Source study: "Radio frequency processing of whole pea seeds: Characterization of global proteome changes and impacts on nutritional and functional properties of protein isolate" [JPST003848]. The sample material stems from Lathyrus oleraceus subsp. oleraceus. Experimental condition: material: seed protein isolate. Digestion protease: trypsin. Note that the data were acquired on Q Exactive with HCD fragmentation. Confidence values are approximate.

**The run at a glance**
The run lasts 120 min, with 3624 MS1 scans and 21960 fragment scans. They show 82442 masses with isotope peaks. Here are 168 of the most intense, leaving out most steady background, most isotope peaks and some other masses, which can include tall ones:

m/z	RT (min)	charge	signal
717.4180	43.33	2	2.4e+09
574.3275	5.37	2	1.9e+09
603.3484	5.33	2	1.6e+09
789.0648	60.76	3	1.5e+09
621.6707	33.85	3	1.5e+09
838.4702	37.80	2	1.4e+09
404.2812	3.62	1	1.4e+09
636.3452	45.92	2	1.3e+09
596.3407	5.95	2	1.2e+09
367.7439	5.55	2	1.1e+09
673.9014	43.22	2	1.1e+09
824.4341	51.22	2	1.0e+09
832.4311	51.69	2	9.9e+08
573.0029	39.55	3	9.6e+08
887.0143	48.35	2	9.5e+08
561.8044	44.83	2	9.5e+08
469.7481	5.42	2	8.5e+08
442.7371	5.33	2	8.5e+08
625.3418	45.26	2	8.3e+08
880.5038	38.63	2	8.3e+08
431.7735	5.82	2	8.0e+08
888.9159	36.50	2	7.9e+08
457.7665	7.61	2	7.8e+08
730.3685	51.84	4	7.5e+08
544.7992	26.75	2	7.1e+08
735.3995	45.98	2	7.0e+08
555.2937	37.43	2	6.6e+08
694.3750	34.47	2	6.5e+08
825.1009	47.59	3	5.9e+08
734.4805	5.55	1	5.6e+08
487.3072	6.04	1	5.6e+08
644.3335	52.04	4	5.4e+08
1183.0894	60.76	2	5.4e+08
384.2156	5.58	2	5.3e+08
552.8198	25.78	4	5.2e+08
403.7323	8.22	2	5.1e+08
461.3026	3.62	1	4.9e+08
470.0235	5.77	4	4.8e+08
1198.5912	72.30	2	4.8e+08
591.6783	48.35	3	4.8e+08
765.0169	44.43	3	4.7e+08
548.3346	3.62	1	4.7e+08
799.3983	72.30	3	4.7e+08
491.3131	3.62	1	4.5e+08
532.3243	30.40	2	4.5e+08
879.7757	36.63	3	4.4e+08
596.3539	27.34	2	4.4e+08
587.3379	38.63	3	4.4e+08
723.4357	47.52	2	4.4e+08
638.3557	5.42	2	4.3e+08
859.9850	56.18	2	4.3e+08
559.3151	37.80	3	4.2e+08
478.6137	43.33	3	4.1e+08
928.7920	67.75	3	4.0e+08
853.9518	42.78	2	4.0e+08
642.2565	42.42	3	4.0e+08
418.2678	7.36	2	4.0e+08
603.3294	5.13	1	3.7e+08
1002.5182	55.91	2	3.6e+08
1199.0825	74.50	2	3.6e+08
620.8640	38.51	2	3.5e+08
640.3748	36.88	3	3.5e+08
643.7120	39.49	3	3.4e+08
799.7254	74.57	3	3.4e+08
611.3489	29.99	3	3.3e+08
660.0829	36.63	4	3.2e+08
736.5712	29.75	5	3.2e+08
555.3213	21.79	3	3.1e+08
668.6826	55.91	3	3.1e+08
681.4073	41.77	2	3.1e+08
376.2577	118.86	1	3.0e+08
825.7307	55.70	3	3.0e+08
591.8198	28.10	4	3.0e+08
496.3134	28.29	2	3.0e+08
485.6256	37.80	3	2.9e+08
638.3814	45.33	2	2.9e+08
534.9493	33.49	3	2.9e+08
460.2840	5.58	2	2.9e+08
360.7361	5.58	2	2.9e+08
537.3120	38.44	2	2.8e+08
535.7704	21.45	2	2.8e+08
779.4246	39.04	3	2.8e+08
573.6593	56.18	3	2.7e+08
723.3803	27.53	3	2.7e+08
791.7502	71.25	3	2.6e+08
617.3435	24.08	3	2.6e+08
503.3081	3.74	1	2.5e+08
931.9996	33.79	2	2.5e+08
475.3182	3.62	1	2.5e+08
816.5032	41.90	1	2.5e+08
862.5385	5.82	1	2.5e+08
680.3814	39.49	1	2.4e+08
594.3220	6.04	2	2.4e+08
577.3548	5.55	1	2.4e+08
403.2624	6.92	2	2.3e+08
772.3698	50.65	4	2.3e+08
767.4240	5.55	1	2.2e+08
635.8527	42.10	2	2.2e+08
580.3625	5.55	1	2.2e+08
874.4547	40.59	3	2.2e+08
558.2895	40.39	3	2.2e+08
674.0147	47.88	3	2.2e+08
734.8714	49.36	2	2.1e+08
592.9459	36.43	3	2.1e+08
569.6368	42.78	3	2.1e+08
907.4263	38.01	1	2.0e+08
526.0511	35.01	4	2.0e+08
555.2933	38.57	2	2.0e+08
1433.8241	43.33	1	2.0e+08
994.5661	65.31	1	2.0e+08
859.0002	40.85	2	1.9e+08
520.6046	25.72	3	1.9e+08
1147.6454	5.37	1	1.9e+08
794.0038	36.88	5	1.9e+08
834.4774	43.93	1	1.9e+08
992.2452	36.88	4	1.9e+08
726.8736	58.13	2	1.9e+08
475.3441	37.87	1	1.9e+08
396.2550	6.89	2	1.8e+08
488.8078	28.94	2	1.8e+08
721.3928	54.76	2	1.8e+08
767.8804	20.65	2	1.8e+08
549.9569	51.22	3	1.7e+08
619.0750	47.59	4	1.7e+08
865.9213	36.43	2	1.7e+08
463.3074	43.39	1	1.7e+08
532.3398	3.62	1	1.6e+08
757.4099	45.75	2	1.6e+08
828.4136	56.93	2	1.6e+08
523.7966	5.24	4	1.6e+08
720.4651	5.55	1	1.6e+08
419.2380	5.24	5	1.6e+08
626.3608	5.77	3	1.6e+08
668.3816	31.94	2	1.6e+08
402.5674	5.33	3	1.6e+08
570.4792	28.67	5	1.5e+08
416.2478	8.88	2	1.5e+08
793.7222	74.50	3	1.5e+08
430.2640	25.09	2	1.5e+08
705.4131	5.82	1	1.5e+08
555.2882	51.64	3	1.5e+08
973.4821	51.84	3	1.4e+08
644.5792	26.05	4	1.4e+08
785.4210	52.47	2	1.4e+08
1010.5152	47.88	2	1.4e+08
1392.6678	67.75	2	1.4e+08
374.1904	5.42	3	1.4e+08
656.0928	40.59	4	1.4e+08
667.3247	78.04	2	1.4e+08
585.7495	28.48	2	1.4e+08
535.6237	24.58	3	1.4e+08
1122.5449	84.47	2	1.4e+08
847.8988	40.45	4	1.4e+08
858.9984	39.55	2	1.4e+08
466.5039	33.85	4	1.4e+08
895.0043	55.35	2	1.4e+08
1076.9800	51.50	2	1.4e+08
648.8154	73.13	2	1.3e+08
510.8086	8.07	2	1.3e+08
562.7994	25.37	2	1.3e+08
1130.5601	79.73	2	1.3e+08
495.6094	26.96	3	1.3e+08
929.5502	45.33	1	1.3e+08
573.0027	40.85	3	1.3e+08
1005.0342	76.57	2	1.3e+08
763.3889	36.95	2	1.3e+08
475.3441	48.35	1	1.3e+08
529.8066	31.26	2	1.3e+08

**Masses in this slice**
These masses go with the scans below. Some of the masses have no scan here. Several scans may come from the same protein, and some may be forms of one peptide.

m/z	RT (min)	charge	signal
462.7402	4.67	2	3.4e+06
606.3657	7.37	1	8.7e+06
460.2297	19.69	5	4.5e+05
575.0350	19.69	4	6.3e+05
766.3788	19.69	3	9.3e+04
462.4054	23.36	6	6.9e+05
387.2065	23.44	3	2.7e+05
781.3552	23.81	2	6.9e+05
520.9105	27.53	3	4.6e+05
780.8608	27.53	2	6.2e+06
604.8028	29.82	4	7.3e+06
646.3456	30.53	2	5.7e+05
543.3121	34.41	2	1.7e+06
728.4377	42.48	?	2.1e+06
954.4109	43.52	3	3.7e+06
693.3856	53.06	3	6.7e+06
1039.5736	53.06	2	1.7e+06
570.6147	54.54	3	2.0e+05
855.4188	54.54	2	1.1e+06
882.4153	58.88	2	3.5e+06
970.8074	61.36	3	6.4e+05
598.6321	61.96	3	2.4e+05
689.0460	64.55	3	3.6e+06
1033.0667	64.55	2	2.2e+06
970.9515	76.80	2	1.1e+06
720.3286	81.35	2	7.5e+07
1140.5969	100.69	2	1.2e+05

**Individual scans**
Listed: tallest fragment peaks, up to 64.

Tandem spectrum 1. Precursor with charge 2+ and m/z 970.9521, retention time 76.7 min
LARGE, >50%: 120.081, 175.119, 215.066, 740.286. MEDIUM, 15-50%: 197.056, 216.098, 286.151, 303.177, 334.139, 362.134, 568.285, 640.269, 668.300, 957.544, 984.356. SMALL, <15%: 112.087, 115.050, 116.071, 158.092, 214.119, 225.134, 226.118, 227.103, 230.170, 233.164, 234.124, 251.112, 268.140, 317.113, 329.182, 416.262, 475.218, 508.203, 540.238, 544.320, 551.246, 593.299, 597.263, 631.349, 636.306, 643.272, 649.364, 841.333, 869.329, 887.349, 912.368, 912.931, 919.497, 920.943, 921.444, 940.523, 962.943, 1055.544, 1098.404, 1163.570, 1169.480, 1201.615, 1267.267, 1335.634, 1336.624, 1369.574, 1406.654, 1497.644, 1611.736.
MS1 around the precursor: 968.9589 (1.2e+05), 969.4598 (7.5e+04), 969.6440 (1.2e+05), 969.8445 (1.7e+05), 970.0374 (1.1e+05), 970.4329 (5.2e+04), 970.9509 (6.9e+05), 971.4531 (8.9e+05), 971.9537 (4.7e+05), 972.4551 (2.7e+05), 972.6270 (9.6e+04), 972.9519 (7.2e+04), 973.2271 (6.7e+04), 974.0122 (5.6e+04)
Fragment matches: none
Candidate sequences: no peptide assigned

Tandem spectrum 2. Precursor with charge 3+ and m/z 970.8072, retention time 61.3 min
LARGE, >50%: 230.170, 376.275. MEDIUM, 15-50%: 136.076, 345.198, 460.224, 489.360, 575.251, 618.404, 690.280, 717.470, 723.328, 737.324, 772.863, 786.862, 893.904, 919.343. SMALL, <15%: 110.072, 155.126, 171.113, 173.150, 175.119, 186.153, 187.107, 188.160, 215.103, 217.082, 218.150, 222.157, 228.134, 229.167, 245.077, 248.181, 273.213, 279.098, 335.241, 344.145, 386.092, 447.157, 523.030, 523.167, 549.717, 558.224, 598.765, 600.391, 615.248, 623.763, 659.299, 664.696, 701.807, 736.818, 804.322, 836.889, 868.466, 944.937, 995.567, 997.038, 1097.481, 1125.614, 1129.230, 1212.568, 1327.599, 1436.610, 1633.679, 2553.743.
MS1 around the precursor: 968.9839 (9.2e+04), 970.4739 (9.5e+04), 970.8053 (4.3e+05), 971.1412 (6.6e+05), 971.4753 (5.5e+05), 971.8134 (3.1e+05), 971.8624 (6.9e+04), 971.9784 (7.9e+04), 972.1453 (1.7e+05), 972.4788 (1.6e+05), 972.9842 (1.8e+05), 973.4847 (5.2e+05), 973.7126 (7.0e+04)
Fragment matches: {"376.275": "y1", "489.360": "y2", "618.404": "y3", "717.470": "y4", "995.567": "y6", "345.198": "b1", "460.224": "b2", "575.251": "b3", "690.280": "b4", "804.322": "b5", "919.343": "b6", "623.763": "b10++", "701.807": "b12++", "737.324": "b13++", "786.862": "b14++", "893.904": "b16++", "1097.481": "b19++", "600.391": "y3-H2O", "558.224": "b8-NH3++", "615.248": "b10-NH3++", "171.113": "int. AV", "187.107": "int. VD-CO", "215.103": "int. VD", "217.082": "int. DE-CO", "228.134": "int. VGA", "245.077": "int. DE", "279.098": "int. YD", "344.145": "int. VDE", "523.167": "int. DEYD", "136.076": "imm. Y", "230.170": "whole tag"}
Candidate sequences: {"[TMT6plex]-DDDDNDRGGGVGAVVDEYDVELK[TMT6plex]": 0.99}

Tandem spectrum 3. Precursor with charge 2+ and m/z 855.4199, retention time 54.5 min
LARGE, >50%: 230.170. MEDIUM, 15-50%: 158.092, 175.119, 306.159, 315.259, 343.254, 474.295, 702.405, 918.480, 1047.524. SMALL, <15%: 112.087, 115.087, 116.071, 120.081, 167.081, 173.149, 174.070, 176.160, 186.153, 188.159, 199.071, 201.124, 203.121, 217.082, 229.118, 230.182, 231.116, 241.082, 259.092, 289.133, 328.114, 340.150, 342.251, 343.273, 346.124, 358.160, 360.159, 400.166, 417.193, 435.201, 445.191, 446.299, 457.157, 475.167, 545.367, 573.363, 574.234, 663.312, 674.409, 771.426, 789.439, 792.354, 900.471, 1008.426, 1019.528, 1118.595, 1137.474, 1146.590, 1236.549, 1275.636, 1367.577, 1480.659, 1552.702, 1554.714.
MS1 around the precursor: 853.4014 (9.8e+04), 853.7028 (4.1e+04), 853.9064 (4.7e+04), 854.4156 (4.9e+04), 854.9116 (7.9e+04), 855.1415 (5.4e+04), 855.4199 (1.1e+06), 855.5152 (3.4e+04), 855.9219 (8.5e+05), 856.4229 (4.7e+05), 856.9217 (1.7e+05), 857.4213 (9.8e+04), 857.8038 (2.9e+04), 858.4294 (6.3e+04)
Fragment matches: {"175.119": "y1", "306.159": "y2", "435.201": "y3", "663.312": "y5", "792.354": "y6", "1008.426": "y8", "1137.474": "y9", "1236.549": "y10", "1367.577": "y11", "343.254": "b1", "474.295": "b2", "573.363": "b3", "702.405": "b4", "789.439": "b5", "918.480": "b6", "1047.524": "b7", "1146.590": "b8", "1275.636": "b9", "158.092": "y1-NH3", "289.133": "y2-NH3", "417.193": "y3-H2O", "771.426": "b5-H2O", "900.471": "b6-H2O", "315.259": "a1", "446.299": "a2", "545.367": "a3", "674.409": "a4", "1019.528": "a7", "1118.595": "a8", "199.071": "int. ES-H2O", "201.124": "int. VE-CO", "203.121": "int. MV-CO", "217.082": "int. ES", "229.118": "int. VE", "231.116": "int. MV", "241.082": "int. EE-H2O", "259.092": "int. EE", "328.114": "int. ESE-H2O", "340.150": "int. EEV-H2O", "346.124": "int. ESE", "358.160": "int. EEV", "360.159": "int. MVE", "445.191": "int. VESE", "475.167": "int. ESEE", "112.087": "imm. R-NH3", "230.170": "whole tag"}
Candidate sequences: {"[TMT6plex]-LMVESEEVEEMR": 0.99}

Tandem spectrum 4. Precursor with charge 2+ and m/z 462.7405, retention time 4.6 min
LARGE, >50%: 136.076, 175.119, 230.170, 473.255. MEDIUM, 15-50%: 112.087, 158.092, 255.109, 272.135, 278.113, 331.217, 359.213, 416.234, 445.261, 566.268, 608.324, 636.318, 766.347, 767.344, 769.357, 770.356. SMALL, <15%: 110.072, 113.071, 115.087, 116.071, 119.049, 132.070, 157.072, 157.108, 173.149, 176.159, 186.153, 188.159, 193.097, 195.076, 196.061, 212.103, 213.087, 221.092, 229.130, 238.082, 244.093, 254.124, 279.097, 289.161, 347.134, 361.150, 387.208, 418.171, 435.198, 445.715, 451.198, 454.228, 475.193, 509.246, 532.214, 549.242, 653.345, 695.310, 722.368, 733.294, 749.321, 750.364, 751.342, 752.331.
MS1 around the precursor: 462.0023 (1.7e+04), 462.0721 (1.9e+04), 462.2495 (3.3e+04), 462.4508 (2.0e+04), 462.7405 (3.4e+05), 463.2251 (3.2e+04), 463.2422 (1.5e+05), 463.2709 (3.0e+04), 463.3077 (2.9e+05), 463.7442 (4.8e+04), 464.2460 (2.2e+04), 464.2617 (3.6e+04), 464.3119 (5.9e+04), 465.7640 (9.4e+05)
Fragment matches: {"175.119": "y1", "289.161": "y3", "509.246": "y5", "566.268": "y6", "359.213": "b1", "416.234": "b2", "636.318": "b4", "750.364": "b6", "157.108": "y1-H2O", "158.092": "y1-NH3", "272.135": "y3-NH3", "549.242": "y6-NH3", "331.217": "a1", "608.324": "a4", "722.368": "a6", "454.228": "precursor-NH3++", "278.113": "int. GYG", "112.087": "imm. R-NH3", "136.076": "imm. Y", "230.170": "whole tag"}
Candidate sequences: {"[TMT6plex]-EGYGGGR": 0.70, "[TMT6plex]-EGGYGGR": 0.10, "none of these": 0.20}
The order of two neighbouring residues is in doubt.

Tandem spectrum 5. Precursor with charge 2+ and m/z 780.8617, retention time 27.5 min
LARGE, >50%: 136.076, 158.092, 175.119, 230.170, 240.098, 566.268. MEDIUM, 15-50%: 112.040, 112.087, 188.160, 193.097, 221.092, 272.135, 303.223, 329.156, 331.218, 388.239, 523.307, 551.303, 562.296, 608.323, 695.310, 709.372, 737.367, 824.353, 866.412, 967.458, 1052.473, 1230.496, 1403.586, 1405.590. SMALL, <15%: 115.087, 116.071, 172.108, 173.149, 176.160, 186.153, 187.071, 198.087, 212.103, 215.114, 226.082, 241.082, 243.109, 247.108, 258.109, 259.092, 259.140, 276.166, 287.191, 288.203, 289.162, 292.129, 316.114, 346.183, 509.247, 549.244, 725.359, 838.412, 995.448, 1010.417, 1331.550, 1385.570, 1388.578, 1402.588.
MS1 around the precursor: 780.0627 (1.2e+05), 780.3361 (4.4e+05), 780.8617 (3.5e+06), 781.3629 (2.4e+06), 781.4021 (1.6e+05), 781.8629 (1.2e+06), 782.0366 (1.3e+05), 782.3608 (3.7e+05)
Fragment matches: {"175.119": "y1", "289.162": "y3", "346.183": "y4", "509.247": "y5", "566.268": "y6", "695.310": "y7", "824.353": "y8", "1010.417": "y10", "1230.496": "y12", "331.218": "b1", "388.239": "b2", "551.303": "b3", "608.323": "b4", "737.367": "b5", "866.412": "b6", "995.448": "b7", "1052.473": "b8", "158.092": "y1-NH3", "215.114": "y2-NH3", "272.135": "y3-NH3", "329.156": "y4-NH3", "549.244": "y6-NH3", "303.223": "a1", "523.307": "a3", "709.372": "a5", "838.412": "a6", "967.458": "a7", "187.071": "int. GE", "193.097": "int. GY-CO", "221.092": "int. GY", "241.082": "int. EE-H2O", "259.092": "int. EE", "316.114": "int. GEE", "112.087": "imm. R-NH3", "136.076": "imm. Y", "230.170": "whole tag"}
Candidate sequences: {"[TMT6plex]-TGYGEEEGYGGGR": 0.99}

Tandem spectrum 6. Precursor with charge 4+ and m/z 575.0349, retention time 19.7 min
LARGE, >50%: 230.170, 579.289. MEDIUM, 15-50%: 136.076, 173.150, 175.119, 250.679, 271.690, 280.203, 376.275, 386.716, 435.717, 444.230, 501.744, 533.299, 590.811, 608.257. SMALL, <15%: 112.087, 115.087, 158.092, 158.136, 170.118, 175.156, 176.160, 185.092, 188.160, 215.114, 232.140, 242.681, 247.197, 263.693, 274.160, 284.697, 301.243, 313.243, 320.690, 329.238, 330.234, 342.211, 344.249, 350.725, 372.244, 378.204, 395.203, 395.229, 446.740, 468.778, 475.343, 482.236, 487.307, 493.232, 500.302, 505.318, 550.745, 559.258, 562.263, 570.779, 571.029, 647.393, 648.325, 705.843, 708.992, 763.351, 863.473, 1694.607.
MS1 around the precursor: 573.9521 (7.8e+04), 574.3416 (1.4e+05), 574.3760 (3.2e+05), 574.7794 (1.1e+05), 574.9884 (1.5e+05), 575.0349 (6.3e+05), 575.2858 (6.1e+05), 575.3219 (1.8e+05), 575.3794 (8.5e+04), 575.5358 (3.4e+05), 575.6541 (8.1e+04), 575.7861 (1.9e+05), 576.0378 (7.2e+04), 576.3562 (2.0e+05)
Fragment matches: {"175.119": "y1", "232.140": "y2", "395.203": "y3", "482.236": "y4", "579.289": "y5", "468.778": "y6++", "533.299": "y7++", "590.811": "y8++", "648.325": "y9++", "705.843": "y10++", "763.351": "y11++", "271.690": "b2++", "386.716": "b4++", "444.230": "b5++", "501.744": "b6++", "559.258": "b7++", "158.092": "y1-NH3", "215.114": "y2-NH3", "562.263": "y5-NH3", "320.690": "b3-NH3++", "378.204": "b4-NH3++", "435.717": "b5-NH3++", "493.232": "b6-NH3++", "550.745": "b7-NH3++", "608.257": "b8-NH3++", "570.779": "precursor-NH3++++", "185.092": "int. PS", "487.307": "int. EK[TMT6plex]", "112.087": "imm. R-NH3", "136.076": "imm. Y", "230.170": "whole tag", "571.029": "precursor-NH3++++ isotope"}
Candidate sequences: {"[TMT6plex]-RRDDDDDDEK[TMT6plex]PSYGR": 0.99}

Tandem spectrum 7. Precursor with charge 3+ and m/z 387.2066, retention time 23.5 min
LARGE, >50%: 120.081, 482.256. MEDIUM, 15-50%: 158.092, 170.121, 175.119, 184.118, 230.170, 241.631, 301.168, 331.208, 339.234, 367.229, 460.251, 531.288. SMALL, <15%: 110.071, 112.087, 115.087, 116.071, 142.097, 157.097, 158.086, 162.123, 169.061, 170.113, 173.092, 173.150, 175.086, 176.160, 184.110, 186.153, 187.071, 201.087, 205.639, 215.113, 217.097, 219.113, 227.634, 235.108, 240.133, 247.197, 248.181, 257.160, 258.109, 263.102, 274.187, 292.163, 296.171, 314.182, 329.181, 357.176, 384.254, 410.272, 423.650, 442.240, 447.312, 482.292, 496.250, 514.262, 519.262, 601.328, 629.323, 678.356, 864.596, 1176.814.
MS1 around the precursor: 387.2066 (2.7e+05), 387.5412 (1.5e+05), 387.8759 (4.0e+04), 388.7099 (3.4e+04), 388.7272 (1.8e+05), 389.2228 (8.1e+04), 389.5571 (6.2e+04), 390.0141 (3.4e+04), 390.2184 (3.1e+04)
Fragment matches: {"175.119": "y1", "274.187": "y2", "331.208": "y3", "460.251": "y4", "531.288": "y5", "678.356": "y6", "367.229": "b1", "184.118": "b1++", "482.256": "b2", "241.631": "b2++", "629.323": "b3", "158.092": "y1-NH3", "257.160": "y2-NH3", "314.182": "y3-NH3", "442.240": "y4-H2O", "514.262": "y5-NH3", "339.234": "a1", "601.328": "a3", "157.097": "int. GV", "169.061": "int. EG-H2O", "173.092": "int. AE-CO", "187.071": "int. EG", "201.087": "int. AE", "219.113": "int. FA", "235.108": "int. DF-CO", "258.109": "int. AEG", "263.102": "int. DF", "357.176": "int. AEGV", "110.071": "imm. H", "112.087": "imm. R-NH3", "120.081": "imm. F", "230.170": "whole tag"}
Candidate sequences: {"[TMT6plex]-HDFAEGVR": 0.99}

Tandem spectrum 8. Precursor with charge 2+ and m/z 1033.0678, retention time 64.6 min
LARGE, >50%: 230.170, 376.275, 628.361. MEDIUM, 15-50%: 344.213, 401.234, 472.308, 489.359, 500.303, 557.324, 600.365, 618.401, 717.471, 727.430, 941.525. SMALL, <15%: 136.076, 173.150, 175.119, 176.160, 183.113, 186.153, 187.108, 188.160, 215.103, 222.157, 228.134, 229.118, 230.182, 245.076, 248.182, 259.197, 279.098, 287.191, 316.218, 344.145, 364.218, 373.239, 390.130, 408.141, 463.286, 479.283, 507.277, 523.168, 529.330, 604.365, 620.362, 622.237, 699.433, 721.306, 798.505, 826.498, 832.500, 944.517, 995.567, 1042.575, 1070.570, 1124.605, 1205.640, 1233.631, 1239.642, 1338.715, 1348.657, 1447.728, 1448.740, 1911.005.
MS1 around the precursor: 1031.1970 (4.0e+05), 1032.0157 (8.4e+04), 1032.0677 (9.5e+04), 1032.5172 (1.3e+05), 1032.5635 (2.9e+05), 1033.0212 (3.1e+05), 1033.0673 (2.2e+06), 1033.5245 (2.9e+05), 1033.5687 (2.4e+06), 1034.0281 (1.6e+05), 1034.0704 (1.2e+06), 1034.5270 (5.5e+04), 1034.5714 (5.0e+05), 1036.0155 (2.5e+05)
Against scan 2, the neutral mass is about 845.28 Da lighter. The peaks in common include scan 2's y1, y2, y3, y4 and y6.
Fragment matches: {"376.275": "y1", "489.359": "y2", "618.401": "y3", "717.471": "y4", "832.500": "y5", "995.567": "y6", "1124.605": "y7", "287.191": "b1", "344.213": "b2", "401.234": "b3", "500.303": "b4", "557.324": "b5", "628.361": "b6", "727.430": "b7", "826.498": "b8", "941.525": "b9", "1070.570": "b10", "1233.631": "b11", "1348.657": "b12", "1447.728": "b13", "259.197": "a1", "316.218": "a2", "373.239": "a3", "472.308": "a4", "529.330": "a5", "600.365": "a6", "699.433": "a7", "798.505": "a8", "1042.575": "a10", "1205.640": "a11", "187.108": "int. VD-CO", "215.103": "int. VD", "228.134": "int. VGA", "229.118": "int. VE", "245.076": "int. DE", "279.098": "int. YD", "344.145": "int. VDE", "390.130": "int. DEY-H2O", "408.141": "int. DEY", "523.168": "int. DEYD", "136.076": "imm. Y", "230.170": "whole tag", "1448.740": "b13 isotope"}
Candidate sequences: {"[TMT6plex]-GGGVGAVVDEYDVELK[TMT6plex]": 0.99}

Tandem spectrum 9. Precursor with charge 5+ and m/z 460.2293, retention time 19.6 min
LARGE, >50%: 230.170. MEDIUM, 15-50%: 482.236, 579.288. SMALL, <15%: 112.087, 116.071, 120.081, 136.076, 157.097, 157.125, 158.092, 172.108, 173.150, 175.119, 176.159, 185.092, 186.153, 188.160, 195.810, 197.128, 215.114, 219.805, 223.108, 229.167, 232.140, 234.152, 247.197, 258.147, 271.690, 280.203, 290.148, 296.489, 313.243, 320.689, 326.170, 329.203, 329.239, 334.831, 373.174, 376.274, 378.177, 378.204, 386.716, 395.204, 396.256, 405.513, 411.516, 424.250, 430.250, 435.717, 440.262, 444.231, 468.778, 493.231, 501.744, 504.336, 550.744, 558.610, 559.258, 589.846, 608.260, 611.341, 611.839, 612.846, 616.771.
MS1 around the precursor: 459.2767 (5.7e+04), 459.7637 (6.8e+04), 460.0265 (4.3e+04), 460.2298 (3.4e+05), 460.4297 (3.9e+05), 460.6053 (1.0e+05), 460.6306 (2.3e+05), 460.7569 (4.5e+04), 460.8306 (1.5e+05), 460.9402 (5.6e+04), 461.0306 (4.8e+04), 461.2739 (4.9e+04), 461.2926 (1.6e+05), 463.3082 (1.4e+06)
Same neutral mass as scan 6, in a different charge state and at about the same time. Shared peaks include scan 6's b6++, b7++, y1, y2, y3, y4, y5 and y6++.
Fragment matches: {"175.119": "y1", "232.140": "y2", "395.204": "y3", "482.236": "y4", "579.288": "y5", "290.148": "y5++", "468.778": "y6++", "271.690": "b2++", "329.203": "b3++", "219.805": "b3+++", "386.716": "b4++", "258.147": "b4+++", "444.231": "b5++", "296.489": "b5+++", "501.744": "b6++", "334.831": "b6+++", "559.258": "b7++", "373.174": "b7+++", "616.771": "b8++", "411.516": "b8+++", "158.092": "y1-NH3", "215.114": "y2-NH3", "378.177": "y3-NH3", "320.689": "b3-NH3++", "378.204": "b4-NH3++", "435.717": "b5-NH3++", "493.231": "b6-NH3++", "550.744": "b7-NH3++", "608.260": "b8-NH3++", "157.097": "int. PS-CO", "185.092": "int. PS", "112.087": "imm. R-NH3", "136.076": "imm. Y", "230.170": "whole tag"}
Candidate sequences: {"[TMT6plex]-RRDDDDDDEK[TMT6plex]PSYGR": 0.99}

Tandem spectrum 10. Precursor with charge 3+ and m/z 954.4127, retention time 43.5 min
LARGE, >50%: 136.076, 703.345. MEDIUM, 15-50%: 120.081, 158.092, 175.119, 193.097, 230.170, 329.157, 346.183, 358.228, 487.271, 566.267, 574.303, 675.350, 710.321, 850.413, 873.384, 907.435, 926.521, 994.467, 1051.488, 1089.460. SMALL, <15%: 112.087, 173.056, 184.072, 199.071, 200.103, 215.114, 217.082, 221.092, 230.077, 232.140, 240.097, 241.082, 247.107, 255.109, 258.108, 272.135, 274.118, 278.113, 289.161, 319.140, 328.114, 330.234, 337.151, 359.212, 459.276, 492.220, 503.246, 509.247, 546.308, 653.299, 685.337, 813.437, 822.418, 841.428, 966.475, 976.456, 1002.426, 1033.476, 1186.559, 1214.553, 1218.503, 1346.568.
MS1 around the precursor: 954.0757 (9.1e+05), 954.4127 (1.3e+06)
Fragment matches: {"175.119": "y1", "232.140": "y2", "289.161": "y3", "346.183": "y4", "509.247": "y5", "566.267": "y6", "653.299": "y7", "710.321": "y8", "873.384": "y9", "1002.426": "y10", "1089.460": "y11", "1218.503": "y12", "1346.568": "y13", "358.228": "b1", "487.271": "b2", "574.303": "b3", "703.345": "b4", "850.413": "b5", "907.435": "b6", "994.467": "b7", "1051.488": "b8", "1214.553": "b9", "158.092": "y1-NH3", "215.114": "y2-NH3", "272.135": "y3-NH3", "329.157": "y4-NH3", "492.220": "y5-NH3", "685.337": "b4-H2O", "976.456": "b7-H2O", "1033.476": "b8-H2O", "330.234": "a1", "459.276": "a2", "546.308": "a3", "675.350": "a4", "822.418": "a5", "966.475": "a7", "1186.559": "a9", "173.056": "int. GD", "193.097": "int. GY-CO", "199.071": "int. ES-H2O", "200.103": "int. AQ", "217.082": "int. ES", "221.092": "int. GY", "230.077": "int. GDG", "240.097": "int. QE-H2O", "258.108": "int. QE", "278.113": "int. GYG", "112.087": "imm. R-NH3", "120.081": "imm. F", "136.076": "imm. Y", "230.170": "whole tag"}
Candidate sequences: {"[TMT6plex]-QESEFGSGYGDGAQESEYGSGYGGGR selected as M+1": 0.99}

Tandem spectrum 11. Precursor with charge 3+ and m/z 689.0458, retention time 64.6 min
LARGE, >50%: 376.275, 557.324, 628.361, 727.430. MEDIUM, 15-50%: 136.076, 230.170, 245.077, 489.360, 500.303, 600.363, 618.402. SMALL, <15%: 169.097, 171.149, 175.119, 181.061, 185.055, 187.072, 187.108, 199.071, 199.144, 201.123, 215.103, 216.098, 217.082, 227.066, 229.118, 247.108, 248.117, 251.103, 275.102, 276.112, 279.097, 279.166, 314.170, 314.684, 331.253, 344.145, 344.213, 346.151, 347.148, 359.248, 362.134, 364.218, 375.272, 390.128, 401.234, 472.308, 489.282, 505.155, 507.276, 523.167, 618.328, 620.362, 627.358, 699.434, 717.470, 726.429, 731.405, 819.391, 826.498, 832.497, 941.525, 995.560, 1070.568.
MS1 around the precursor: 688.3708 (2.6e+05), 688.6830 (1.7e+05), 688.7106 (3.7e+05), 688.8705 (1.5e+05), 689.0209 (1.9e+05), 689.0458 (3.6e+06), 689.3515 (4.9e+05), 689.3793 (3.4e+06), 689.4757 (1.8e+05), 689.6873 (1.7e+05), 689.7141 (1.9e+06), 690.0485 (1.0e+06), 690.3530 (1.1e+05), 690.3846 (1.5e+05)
The same neutral mass as scan 8, at another charge and at about the same time. The peaks in common include scan 8's b9, b10, y1, y2, y3, y4, y5 and y6.
Fragment matches: {"376.275": "y1", "489.360": "y2", "618.402": "y3", "717.470": "y4", "832.497": "y5", "995.560": "y6", "344.213": "b2", "401.234": "b3", "500.303": "b4", "557.324": "b5", "628.361": "b6", "727.430": "b7", "826.498": "b8", "941.525": "b9", "1070.568": "b10", "359.248": "y1-NH3", "489.282": "y6-H2O++", "472.308": "a4", "600.363": "a6", "699.434": "a7", "171.149": "int. VV-CO", "187.108": "int. VD-CO", "199.144": "int. VV", "201.123": "int. VE-CO", "215.103": "int. VD", "217.082": "int. DE-CO", "227.066": "int. DE-H2O", "229.118": "int. VE", "245.077": "int. DE", "251.103": "int. YD-CO", "279.097": "int. YD", "314.170": "int. VVD", "344.145": "int. VDE", "523.167": "int. DEYD", "136.076": "imm. Y", "230.170": "whole tag"}
Candidate sequences: {"[TMT6plex]-GGGVGAVVDEYDVELK[TMT6plex]": 0.99}

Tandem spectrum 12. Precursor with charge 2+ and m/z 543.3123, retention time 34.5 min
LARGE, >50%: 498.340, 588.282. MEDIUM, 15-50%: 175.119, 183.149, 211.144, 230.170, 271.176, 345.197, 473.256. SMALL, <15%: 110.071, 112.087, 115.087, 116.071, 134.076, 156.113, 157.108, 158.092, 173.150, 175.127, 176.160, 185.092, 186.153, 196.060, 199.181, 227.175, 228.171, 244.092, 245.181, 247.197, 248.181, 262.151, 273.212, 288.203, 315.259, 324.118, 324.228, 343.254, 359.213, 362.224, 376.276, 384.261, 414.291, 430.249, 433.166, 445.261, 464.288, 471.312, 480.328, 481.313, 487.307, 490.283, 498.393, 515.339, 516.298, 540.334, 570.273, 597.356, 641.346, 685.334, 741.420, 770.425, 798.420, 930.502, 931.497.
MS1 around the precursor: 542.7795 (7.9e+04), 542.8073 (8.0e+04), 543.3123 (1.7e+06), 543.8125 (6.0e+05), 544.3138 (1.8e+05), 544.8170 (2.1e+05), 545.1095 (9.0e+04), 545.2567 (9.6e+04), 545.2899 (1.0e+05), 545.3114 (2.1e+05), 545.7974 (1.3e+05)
Fragment matches: {"175.119": "y1", "288.203": "y2", "498.340": "y4", "741.420": "y6", "345.197": "b1", "473.256": "b2", "588.282": "b3", "685.334": "b4", "798.420": "b5", "157.108": "y1-H2O", "158.092": "y1-NH3", "271.176": "y2-NH3", "384.261": "y3-NH3", "480.328": "y4-H2O", "481.313": "y4-NH3", "570.273": "b3-H2O", "445.261": "a2", "770.425": "a5", "183.149": "int. PI-CO", "199.181": "int. IL-CO", "211.144": "int. PI", "227.175": "int. IL", "244.092": "int. QD", "324.228": "int. PIL", "112.087": "imm. R-NH3", "230.170": "whole tag"}
Candidate sequences: {"[TMT6plex]-DQDPILR": 0.99}

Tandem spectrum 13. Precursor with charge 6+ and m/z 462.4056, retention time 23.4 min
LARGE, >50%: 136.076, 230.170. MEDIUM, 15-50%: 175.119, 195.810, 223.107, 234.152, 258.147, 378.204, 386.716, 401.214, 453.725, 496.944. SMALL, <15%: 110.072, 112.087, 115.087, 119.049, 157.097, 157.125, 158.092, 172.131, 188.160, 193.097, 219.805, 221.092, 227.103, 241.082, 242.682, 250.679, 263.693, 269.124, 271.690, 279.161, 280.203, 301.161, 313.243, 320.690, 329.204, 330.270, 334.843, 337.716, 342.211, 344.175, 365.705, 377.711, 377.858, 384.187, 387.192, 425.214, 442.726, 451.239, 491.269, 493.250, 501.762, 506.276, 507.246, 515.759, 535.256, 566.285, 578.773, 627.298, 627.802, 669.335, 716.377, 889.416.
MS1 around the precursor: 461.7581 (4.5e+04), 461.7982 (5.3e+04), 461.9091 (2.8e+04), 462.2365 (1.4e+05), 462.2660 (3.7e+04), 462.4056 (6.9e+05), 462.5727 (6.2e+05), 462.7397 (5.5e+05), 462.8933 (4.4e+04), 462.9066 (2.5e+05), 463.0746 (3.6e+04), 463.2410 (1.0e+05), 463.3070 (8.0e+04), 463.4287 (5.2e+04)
Fragment matches: none
Candidate sequences: no peptide assigned

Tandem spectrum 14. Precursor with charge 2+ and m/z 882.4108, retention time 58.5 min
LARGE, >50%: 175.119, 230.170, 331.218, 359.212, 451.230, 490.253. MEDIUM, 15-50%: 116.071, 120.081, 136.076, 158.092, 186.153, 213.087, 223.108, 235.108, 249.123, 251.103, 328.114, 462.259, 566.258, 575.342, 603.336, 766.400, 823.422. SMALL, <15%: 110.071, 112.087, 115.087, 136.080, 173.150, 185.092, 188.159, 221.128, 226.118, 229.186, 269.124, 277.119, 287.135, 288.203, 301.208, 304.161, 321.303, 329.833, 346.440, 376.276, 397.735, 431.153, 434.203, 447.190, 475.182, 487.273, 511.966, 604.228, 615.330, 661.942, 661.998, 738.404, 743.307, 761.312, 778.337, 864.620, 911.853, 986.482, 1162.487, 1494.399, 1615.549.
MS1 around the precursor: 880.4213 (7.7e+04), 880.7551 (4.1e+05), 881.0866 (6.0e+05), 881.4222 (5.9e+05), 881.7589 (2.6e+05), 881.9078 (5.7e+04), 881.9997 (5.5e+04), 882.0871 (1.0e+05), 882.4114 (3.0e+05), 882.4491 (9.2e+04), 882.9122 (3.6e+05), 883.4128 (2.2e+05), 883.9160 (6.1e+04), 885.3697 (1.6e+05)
Fragment matches: {"175.119": "y1", "304.161": "y2", "451.230": "y3", "566.258": "y4", "778.337": "y6", "359.212": "b1", "490.253": "b2", "603.336": "b3", "766.400": "b4", "823.422": "b5", "986.482": "b6", "158.092": "y1-NH3", "287.135": "y2-NH3", "434.203": "y3-NH3", "761.312": "y6-NH3", "331.218": "a1", "462.259": "a2", "575.342": "a3", "738.404": "a4", "185.092": "int. PD-CO", "213.087": "int. PD", "249.123": "int. FE-CO", "277.119": "int. FE", "328.114": "int. PDD", "475.182": "int. PDDF", "604.228": "int. PDDFE", "112.087": "imm. R-NH3", "120.081": "imm. F", "136.076": "imm. Y", "230.170": "whole tag"}
Candidate sequences: {"[TMT6plex]-EMIYGYPDDFER": 0.99}

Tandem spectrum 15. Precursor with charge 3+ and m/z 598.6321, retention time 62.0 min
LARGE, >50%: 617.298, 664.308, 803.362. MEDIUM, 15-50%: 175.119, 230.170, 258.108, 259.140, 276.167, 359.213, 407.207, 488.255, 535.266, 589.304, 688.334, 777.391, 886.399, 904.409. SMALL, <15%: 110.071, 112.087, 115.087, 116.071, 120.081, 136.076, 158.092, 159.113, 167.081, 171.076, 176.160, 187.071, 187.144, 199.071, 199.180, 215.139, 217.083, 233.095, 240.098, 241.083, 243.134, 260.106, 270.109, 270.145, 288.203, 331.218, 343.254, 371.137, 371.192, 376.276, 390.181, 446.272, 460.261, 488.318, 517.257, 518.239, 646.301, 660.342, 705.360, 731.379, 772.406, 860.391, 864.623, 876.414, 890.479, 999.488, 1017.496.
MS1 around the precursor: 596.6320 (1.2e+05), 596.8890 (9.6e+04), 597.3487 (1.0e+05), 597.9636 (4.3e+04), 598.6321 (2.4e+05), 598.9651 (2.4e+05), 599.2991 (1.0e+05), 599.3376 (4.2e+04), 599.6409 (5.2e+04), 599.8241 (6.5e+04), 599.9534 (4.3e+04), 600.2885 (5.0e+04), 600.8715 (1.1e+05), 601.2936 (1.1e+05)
Fragment matches: {"175.119": "y1", "276.167": "y2", "407.207": "y3", "535.266": "y4", "664.308": "y5", "777.391": "y6", "890.479": "y7", "359.213": "b1", "488.255": "b2", "617.298": "b3", "688.334": "b4", "803.362": "b5", "904.409": "b6", "1017.496": "b7", "158.092": "y1-NH3", "259.140": "y2-NH3", "390.181": "y3-NH3", "517.257": "y4-H2O", "518.239": "y4-NH3", "646.301": "y5-H2O", "886.399": "b6-H2O", "999.488": "b7-H2O", "331.218": "a1", "460.261": "a2", "660.342": "a4", "876.414": "a6", "187.071": "int. AD", "187.144": "int. TL-CO", "199.071": "int. DT-H2O", "215.139": "int. TL", "217.083": "int. DT", "233.095": "int. MT", "240.098": "int. EQ-H2O", "243.134": "int. IE", "258.108": "int. EQ", "260.106": "int. QM", "371.192": "int. IEQ", "112.087": "imm. R-NH3", "230.170": "whole tag"}
Candidate sequences: {"[TMT6plex]-EEEADTLIEQMTR": 0.99}

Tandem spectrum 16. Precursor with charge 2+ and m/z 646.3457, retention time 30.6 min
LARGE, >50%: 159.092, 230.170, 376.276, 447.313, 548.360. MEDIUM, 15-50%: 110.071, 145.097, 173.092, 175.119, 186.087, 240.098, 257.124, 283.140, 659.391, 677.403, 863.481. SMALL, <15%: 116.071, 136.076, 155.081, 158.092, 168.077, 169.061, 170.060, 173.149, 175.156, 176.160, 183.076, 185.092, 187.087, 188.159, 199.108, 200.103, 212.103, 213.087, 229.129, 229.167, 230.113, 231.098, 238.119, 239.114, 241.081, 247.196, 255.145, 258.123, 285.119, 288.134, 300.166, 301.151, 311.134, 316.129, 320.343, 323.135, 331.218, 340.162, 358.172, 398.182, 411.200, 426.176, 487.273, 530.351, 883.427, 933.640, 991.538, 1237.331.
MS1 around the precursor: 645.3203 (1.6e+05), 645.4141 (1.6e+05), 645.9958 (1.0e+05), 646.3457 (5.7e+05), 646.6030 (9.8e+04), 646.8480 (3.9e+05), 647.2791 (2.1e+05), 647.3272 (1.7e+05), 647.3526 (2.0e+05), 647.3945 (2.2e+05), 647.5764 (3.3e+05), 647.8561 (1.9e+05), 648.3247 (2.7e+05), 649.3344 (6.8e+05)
Fragment matches: {"376.276": "y1", "447.313": "y2", "548.360": "y3", "677.403": "y4", "863.481": "y5", "991.538": "y7", "173.092": "b2", "301.151": "b3", "358.172": "b4", "530.351": "y3-H2O", "659.391": "y4-H2O", "487.273": "y7-H2O++", "155.081": "b2-H2O", "283.140": "b3-H2O", "340.162": "b4-H2O", "411.200": "b5-H2O", "145.097": "a2", "158.092": "int. QG-CO", "186.087": "int. QG", "200.103": "int. AQ", "213.087": "int. ET-H2O", "231.098": "int. ET", "257.124": "int. AQG", "258.123": "int. AW", "288.134": "int. WE-CO", "316.129": "int. WE", "159.092": "imm. W", "230.170": "whole tag"}
Candidate sequences: {"TAQGAWETAK[TMT6plex]": 0.99}

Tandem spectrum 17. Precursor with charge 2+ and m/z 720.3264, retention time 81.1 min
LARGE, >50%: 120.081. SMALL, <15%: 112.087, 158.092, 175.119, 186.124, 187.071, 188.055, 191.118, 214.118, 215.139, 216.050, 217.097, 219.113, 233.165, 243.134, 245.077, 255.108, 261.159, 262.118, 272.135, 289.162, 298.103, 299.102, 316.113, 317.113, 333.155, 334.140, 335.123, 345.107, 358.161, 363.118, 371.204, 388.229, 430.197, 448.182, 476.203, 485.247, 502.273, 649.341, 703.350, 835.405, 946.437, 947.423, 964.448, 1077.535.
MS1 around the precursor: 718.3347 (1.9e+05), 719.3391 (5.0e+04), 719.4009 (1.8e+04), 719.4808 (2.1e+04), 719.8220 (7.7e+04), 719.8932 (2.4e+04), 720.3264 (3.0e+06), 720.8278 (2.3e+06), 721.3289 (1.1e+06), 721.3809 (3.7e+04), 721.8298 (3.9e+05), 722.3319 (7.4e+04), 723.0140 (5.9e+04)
Fragment matches: none
Candidate sequences: unassigned

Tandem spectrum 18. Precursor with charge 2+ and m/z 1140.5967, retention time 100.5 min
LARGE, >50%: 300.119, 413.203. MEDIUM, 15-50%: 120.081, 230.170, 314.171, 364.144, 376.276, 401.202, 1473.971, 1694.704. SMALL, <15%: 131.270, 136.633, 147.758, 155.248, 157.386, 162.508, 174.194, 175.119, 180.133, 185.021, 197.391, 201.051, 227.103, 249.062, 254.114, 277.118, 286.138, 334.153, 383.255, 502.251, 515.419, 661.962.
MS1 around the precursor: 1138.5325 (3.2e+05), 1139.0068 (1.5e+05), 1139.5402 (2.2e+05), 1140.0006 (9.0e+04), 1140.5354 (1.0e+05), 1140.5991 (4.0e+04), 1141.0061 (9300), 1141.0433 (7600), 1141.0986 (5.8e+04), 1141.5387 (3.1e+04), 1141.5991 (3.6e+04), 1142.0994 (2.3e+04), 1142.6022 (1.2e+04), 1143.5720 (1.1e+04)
Fragment matches: none
Candidate sequences: unknown

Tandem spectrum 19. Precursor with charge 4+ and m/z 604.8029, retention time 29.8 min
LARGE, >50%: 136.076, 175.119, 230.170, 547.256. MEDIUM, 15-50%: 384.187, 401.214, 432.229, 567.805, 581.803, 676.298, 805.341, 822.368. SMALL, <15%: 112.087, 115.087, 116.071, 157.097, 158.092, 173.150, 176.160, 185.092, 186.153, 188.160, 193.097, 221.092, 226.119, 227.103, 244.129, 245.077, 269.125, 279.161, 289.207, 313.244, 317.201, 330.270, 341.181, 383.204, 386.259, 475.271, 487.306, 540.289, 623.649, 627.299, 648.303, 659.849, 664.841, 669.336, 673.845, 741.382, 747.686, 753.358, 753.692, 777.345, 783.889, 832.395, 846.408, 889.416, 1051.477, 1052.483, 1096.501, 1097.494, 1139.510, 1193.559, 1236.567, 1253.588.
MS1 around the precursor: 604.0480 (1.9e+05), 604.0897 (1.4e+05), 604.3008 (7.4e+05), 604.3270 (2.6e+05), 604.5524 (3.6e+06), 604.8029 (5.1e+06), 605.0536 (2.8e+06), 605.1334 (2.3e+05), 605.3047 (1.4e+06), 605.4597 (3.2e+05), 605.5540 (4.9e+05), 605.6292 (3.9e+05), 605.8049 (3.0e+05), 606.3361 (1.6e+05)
Fragment matches: {"175.119": "y1", "401.214": "y3", "279.161": "y4++", "1253.588": "y10", "627.299": "y10++", "623.649": "y13+++", "317.201": "b1", "432.229": "b2", "547.256": "b3", "676.298": "b4", "805.341": "b5", "581.803": "b6++", "673.845": "b8++", "783.889": "b10++", "158.092": "y1-NH3", "383.204": "y3-H2O", "384.187": "y3-NH3", "540.289": "y4-NH3", "669.336": "y5-NH3", "832.395": "y6-NH3", "889.416": "y7-NH3", "1052.483": "y8-NH3", "1139.510": "y9-NH3", "1236.567": "y10-NH3", "664.841": "b8-H2O++", "289.207": "a1", "648.303": "a4", "777.345": "a5", "157.097": "int. PS-CO", "185.092": "int. PS", "193.097": "int. YG-CO", "221.092": "int. YG", "227.103": "int. PE", "245.077": "int. DE", "487.306": "int. EK[TMT6plex]", "112.087": "imm. R-NH3", "136.076": "imm. Y", "230.170": "whole tag"}
Candidate sequences: {"[TMT6plex]-SDDEEK[TMT6plex]PSYGYERPER selected as M+1": 0.99}

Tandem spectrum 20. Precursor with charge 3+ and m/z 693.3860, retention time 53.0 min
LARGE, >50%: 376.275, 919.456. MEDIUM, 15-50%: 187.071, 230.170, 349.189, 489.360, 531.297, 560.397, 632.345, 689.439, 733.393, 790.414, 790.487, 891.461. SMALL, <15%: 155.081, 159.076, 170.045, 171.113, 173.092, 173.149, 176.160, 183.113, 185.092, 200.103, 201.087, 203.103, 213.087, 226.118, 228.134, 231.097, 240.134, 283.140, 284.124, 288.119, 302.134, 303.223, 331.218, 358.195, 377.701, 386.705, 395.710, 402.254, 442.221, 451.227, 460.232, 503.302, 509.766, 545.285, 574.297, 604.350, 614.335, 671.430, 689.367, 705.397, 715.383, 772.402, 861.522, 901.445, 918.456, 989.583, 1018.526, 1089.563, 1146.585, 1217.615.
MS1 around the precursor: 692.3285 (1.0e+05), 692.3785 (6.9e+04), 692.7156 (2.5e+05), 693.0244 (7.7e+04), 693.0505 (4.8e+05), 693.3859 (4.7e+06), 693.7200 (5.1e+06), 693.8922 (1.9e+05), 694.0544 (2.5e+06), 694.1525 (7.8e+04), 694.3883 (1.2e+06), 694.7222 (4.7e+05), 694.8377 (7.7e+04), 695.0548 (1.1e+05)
Fragment matches: {"376.275": "y1", "489.360": "y2", "560.397": "y3", "689.439": "y4", "790.487": "y5", "861.522": "y6", "989.583": "y8", "331.218": "b1", "402.254": "b2", "531.297": "b3", "632.345": "b4", "733.393": "b5", "790.414": "b6", "919.456": "b7", "1018.526": "b8", "1089.563": "b9", "1146.585": "b10", "1217.615": "b11", "671.430": "y4-H2O", "614.335": "b4-H2O", "715.383": "b5-H2O", "772.402": "b6-H2O", "901.445": "b7-H2O", "303.223": "a1", "503.302": "a3", "604.350": "a4", "705.397": "a5", "891.461": "a7", "155.081": "int. AT-H2O", "159.076": "int. TG", "171.113": "int. VA", "173.092": "int. AT", "185.092": "int. TT-H2O", "187.071": "int. GE", "200.103": "int. AGA", "201.087": "int. AE", "203.103": "int. TT", "213.087": "int. ET-H2O", "228.134": "int. VAG", "231.097": "int. ET", "284.124": "int. AET-H2O", "288.119": "int. TGE", "302.134": "int. AET", "230.170": "whole tag"}
Candidate sequences: {"[TMT6plex]-TAETTGEVAGAATEALK[TMT6plex]": 0.99}

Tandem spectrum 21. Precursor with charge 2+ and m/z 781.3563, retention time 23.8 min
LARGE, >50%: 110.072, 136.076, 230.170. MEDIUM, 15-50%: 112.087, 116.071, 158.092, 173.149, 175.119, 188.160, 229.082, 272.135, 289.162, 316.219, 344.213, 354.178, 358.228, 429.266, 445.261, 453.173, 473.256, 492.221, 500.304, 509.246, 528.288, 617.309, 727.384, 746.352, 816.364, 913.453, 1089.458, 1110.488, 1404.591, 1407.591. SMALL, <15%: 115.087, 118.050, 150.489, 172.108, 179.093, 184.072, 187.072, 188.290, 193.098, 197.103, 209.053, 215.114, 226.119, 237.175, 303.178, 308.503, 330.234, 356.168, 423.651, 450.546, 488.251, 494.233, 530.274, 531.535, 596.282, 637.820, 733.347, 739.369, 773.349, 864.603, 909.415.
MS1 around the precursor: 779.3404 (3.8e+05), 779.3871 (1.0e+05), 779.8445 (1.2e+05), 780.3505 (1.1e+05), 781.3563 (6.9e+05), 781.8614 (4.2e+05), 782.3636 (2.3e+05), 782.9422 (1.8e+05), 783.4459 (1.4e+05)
Fragment matches: {"175.119": "y1", "289.162": "y3", "509.246": "y5", "596.282": "y6", "816.364": "y8", "1089.458": "y11", "344.213": "b1", "473.256": "b2", "530.274": "b3", "617.309": "b4", "746.352": "b5", "909.415": "b6", "1110.488": "b9", "158.092": "y1-NH3", "215.114": "y2-NH3", "272.135": "y3-NH3", "492.221": "y5-NH3", "316.219": "a1", "445.261": "a2", "187.072": "int. EG", "112.087": "imm. R-NH3", "136.076": "imm. Y", "230.170": "whole tag"}
Candidate sequences: {"[TMT6plex]-NEGSEYGSGYGGR": 0.99}

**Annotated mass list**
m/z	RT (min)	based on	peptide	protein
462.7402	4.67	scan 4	[TMT6plex]-EGYGGGR (uncertain)	Uncharacterized protein (A0A9D5BFW8), if the peptide is right
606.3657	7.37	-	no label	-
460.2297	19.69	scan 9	[TMT6plex]-RRDDDDDDEK[TMT6plex]PSYGR	Uncharacterized protein (A0A9D5BFW8)
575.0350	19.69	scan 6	[TMT6plex]-RRDDDDDDEK[TMT6plex]PSYGR	Uncharacterized protein (A0A9D5BFW8)
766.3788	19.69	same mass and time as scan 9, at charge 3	[TMT6plex]-RRDDDDDDEK[TMT6plex]PSYGR	Uncharacterized protein (A0A9D5BFW8)
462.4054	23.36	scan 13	no label	-
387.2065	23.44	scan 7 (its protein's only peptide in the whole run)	[TMT6plex]-HDFAEGVR	3-hydroxyisobutyryl-CoA hydrolase (A0A9D4VFK8) (rests on one peptide)
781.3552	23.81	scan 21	[TMT6plex]-NEGSEYGSGYGGR	Uncharacterized protein (A0A9D5BFW8)
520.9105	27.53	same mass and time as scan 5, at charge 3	[TMT6plex]-TGYGEEEGYGGGR	Uncharacterized protein (A0A9D5BFW8)
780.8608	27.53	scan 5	[TMT6plex]-TGYGEEEGYGGGR	Uncharacterized protein (A0A9D5BFW8)
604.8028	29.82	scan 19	[TMT6plex]-SDDEEK[TMT6plex]PSYGYERPER selected as M+1	Uncharacterized protein (A0A9D5BFW8)
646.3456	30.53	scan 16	TAQGAWETAK[TMT6plex]	Uncharacterized protein (A0A9D5BQR4)
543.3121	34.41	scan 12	[TMT6plex]-DQDPILR	26S proteasome non-ATPase regulatory subunit 1 homolog (A0A9D4ZTB4)
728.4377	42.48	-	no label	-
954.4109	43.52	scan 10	[TMT6plex]-QESEFGSGYGDGAQESEYGSGYGGGR selected as M+1	Uncharacterized protein (A0A9D5BFW8)
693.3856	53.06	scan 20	[TMT6plex]-TAETTGEVAGAATEALK[TMT6plex]	Uncharacterized protein (A0A9D5BQR4)
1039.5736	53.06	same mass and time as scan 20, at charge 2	[TMT6plex]-TAETTGEVAGAATEALK[TMT6plex]	Uncharacterized protein (A0A9D5BQR4)
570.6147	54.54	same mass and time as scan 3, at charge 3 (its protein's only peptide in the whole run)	[TMT6plex]-LMVESEEVEEMR	Glycosyltransferase (A0A1U9W136) (rests on one peptide)
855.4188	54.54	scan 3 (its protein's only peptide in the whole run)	[TMT6plex]-LMVESEEVEEMR	Glycosyltransferase (A0A1U9W136) (rests on one peptide)
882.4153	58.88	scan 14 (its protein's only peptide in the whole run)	[TMT6plex]-EMIYGYPDDFER	starch synthase (A0A9D4XDW8) (rests on one peptide)
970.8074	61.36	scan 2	[TMT6plex]-DDDDNDRGGGVGAVVDEYDVELK[TMT6plex]	Uncharacterized protein (A0A9D5BQR4)
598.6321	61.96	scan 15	[TMT6plex]-EEEADTLIEQMTR	26S proteasome non-ATPase regulatory subunit 1 homolog (A0A9D4ZTB4)
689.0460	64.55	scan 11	[TMT6plex]-GGGVGAVVDEYDVELK[TMT6plex]	Uncharacterized protein (A0A9D5BQR4)
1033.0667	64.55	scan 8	[TMT6plex]-GGGVGAVVDEYDVELK[TMT6plex]	Uncharacterized protein (A0A9D5BQR4)
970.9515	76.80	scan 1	no label	-
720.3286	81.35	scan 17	no label	-
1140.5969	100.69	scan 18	no label	-

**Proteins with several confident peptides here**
- Scans 2, 8, 11, 16 and 20: 4 peptides of Uncharacterized protein (KIW84_015425, A0A9D5BQR4). These scans cover residues 265-281, 290-299 and 313-335 of its 363 residues.
- Scans 5, 6, 9, 10, 19 and 21: 5 peptides of Uncharacterized protein (KIW84_011824, A0A9D5BFW8). These scans cover residues 140-165, 188-200, 237-249, 261-276 and 295-309 of its 346 residues. Scan 4 may belong here too.
- Scans 12 and 15: 2 peptides of 26S proteasome non-ATPase regulatory subunit 1 homolog (KIW84_070205, A0A9D4ZTB4). These scans cover residues 575-594 of its 1005 residues.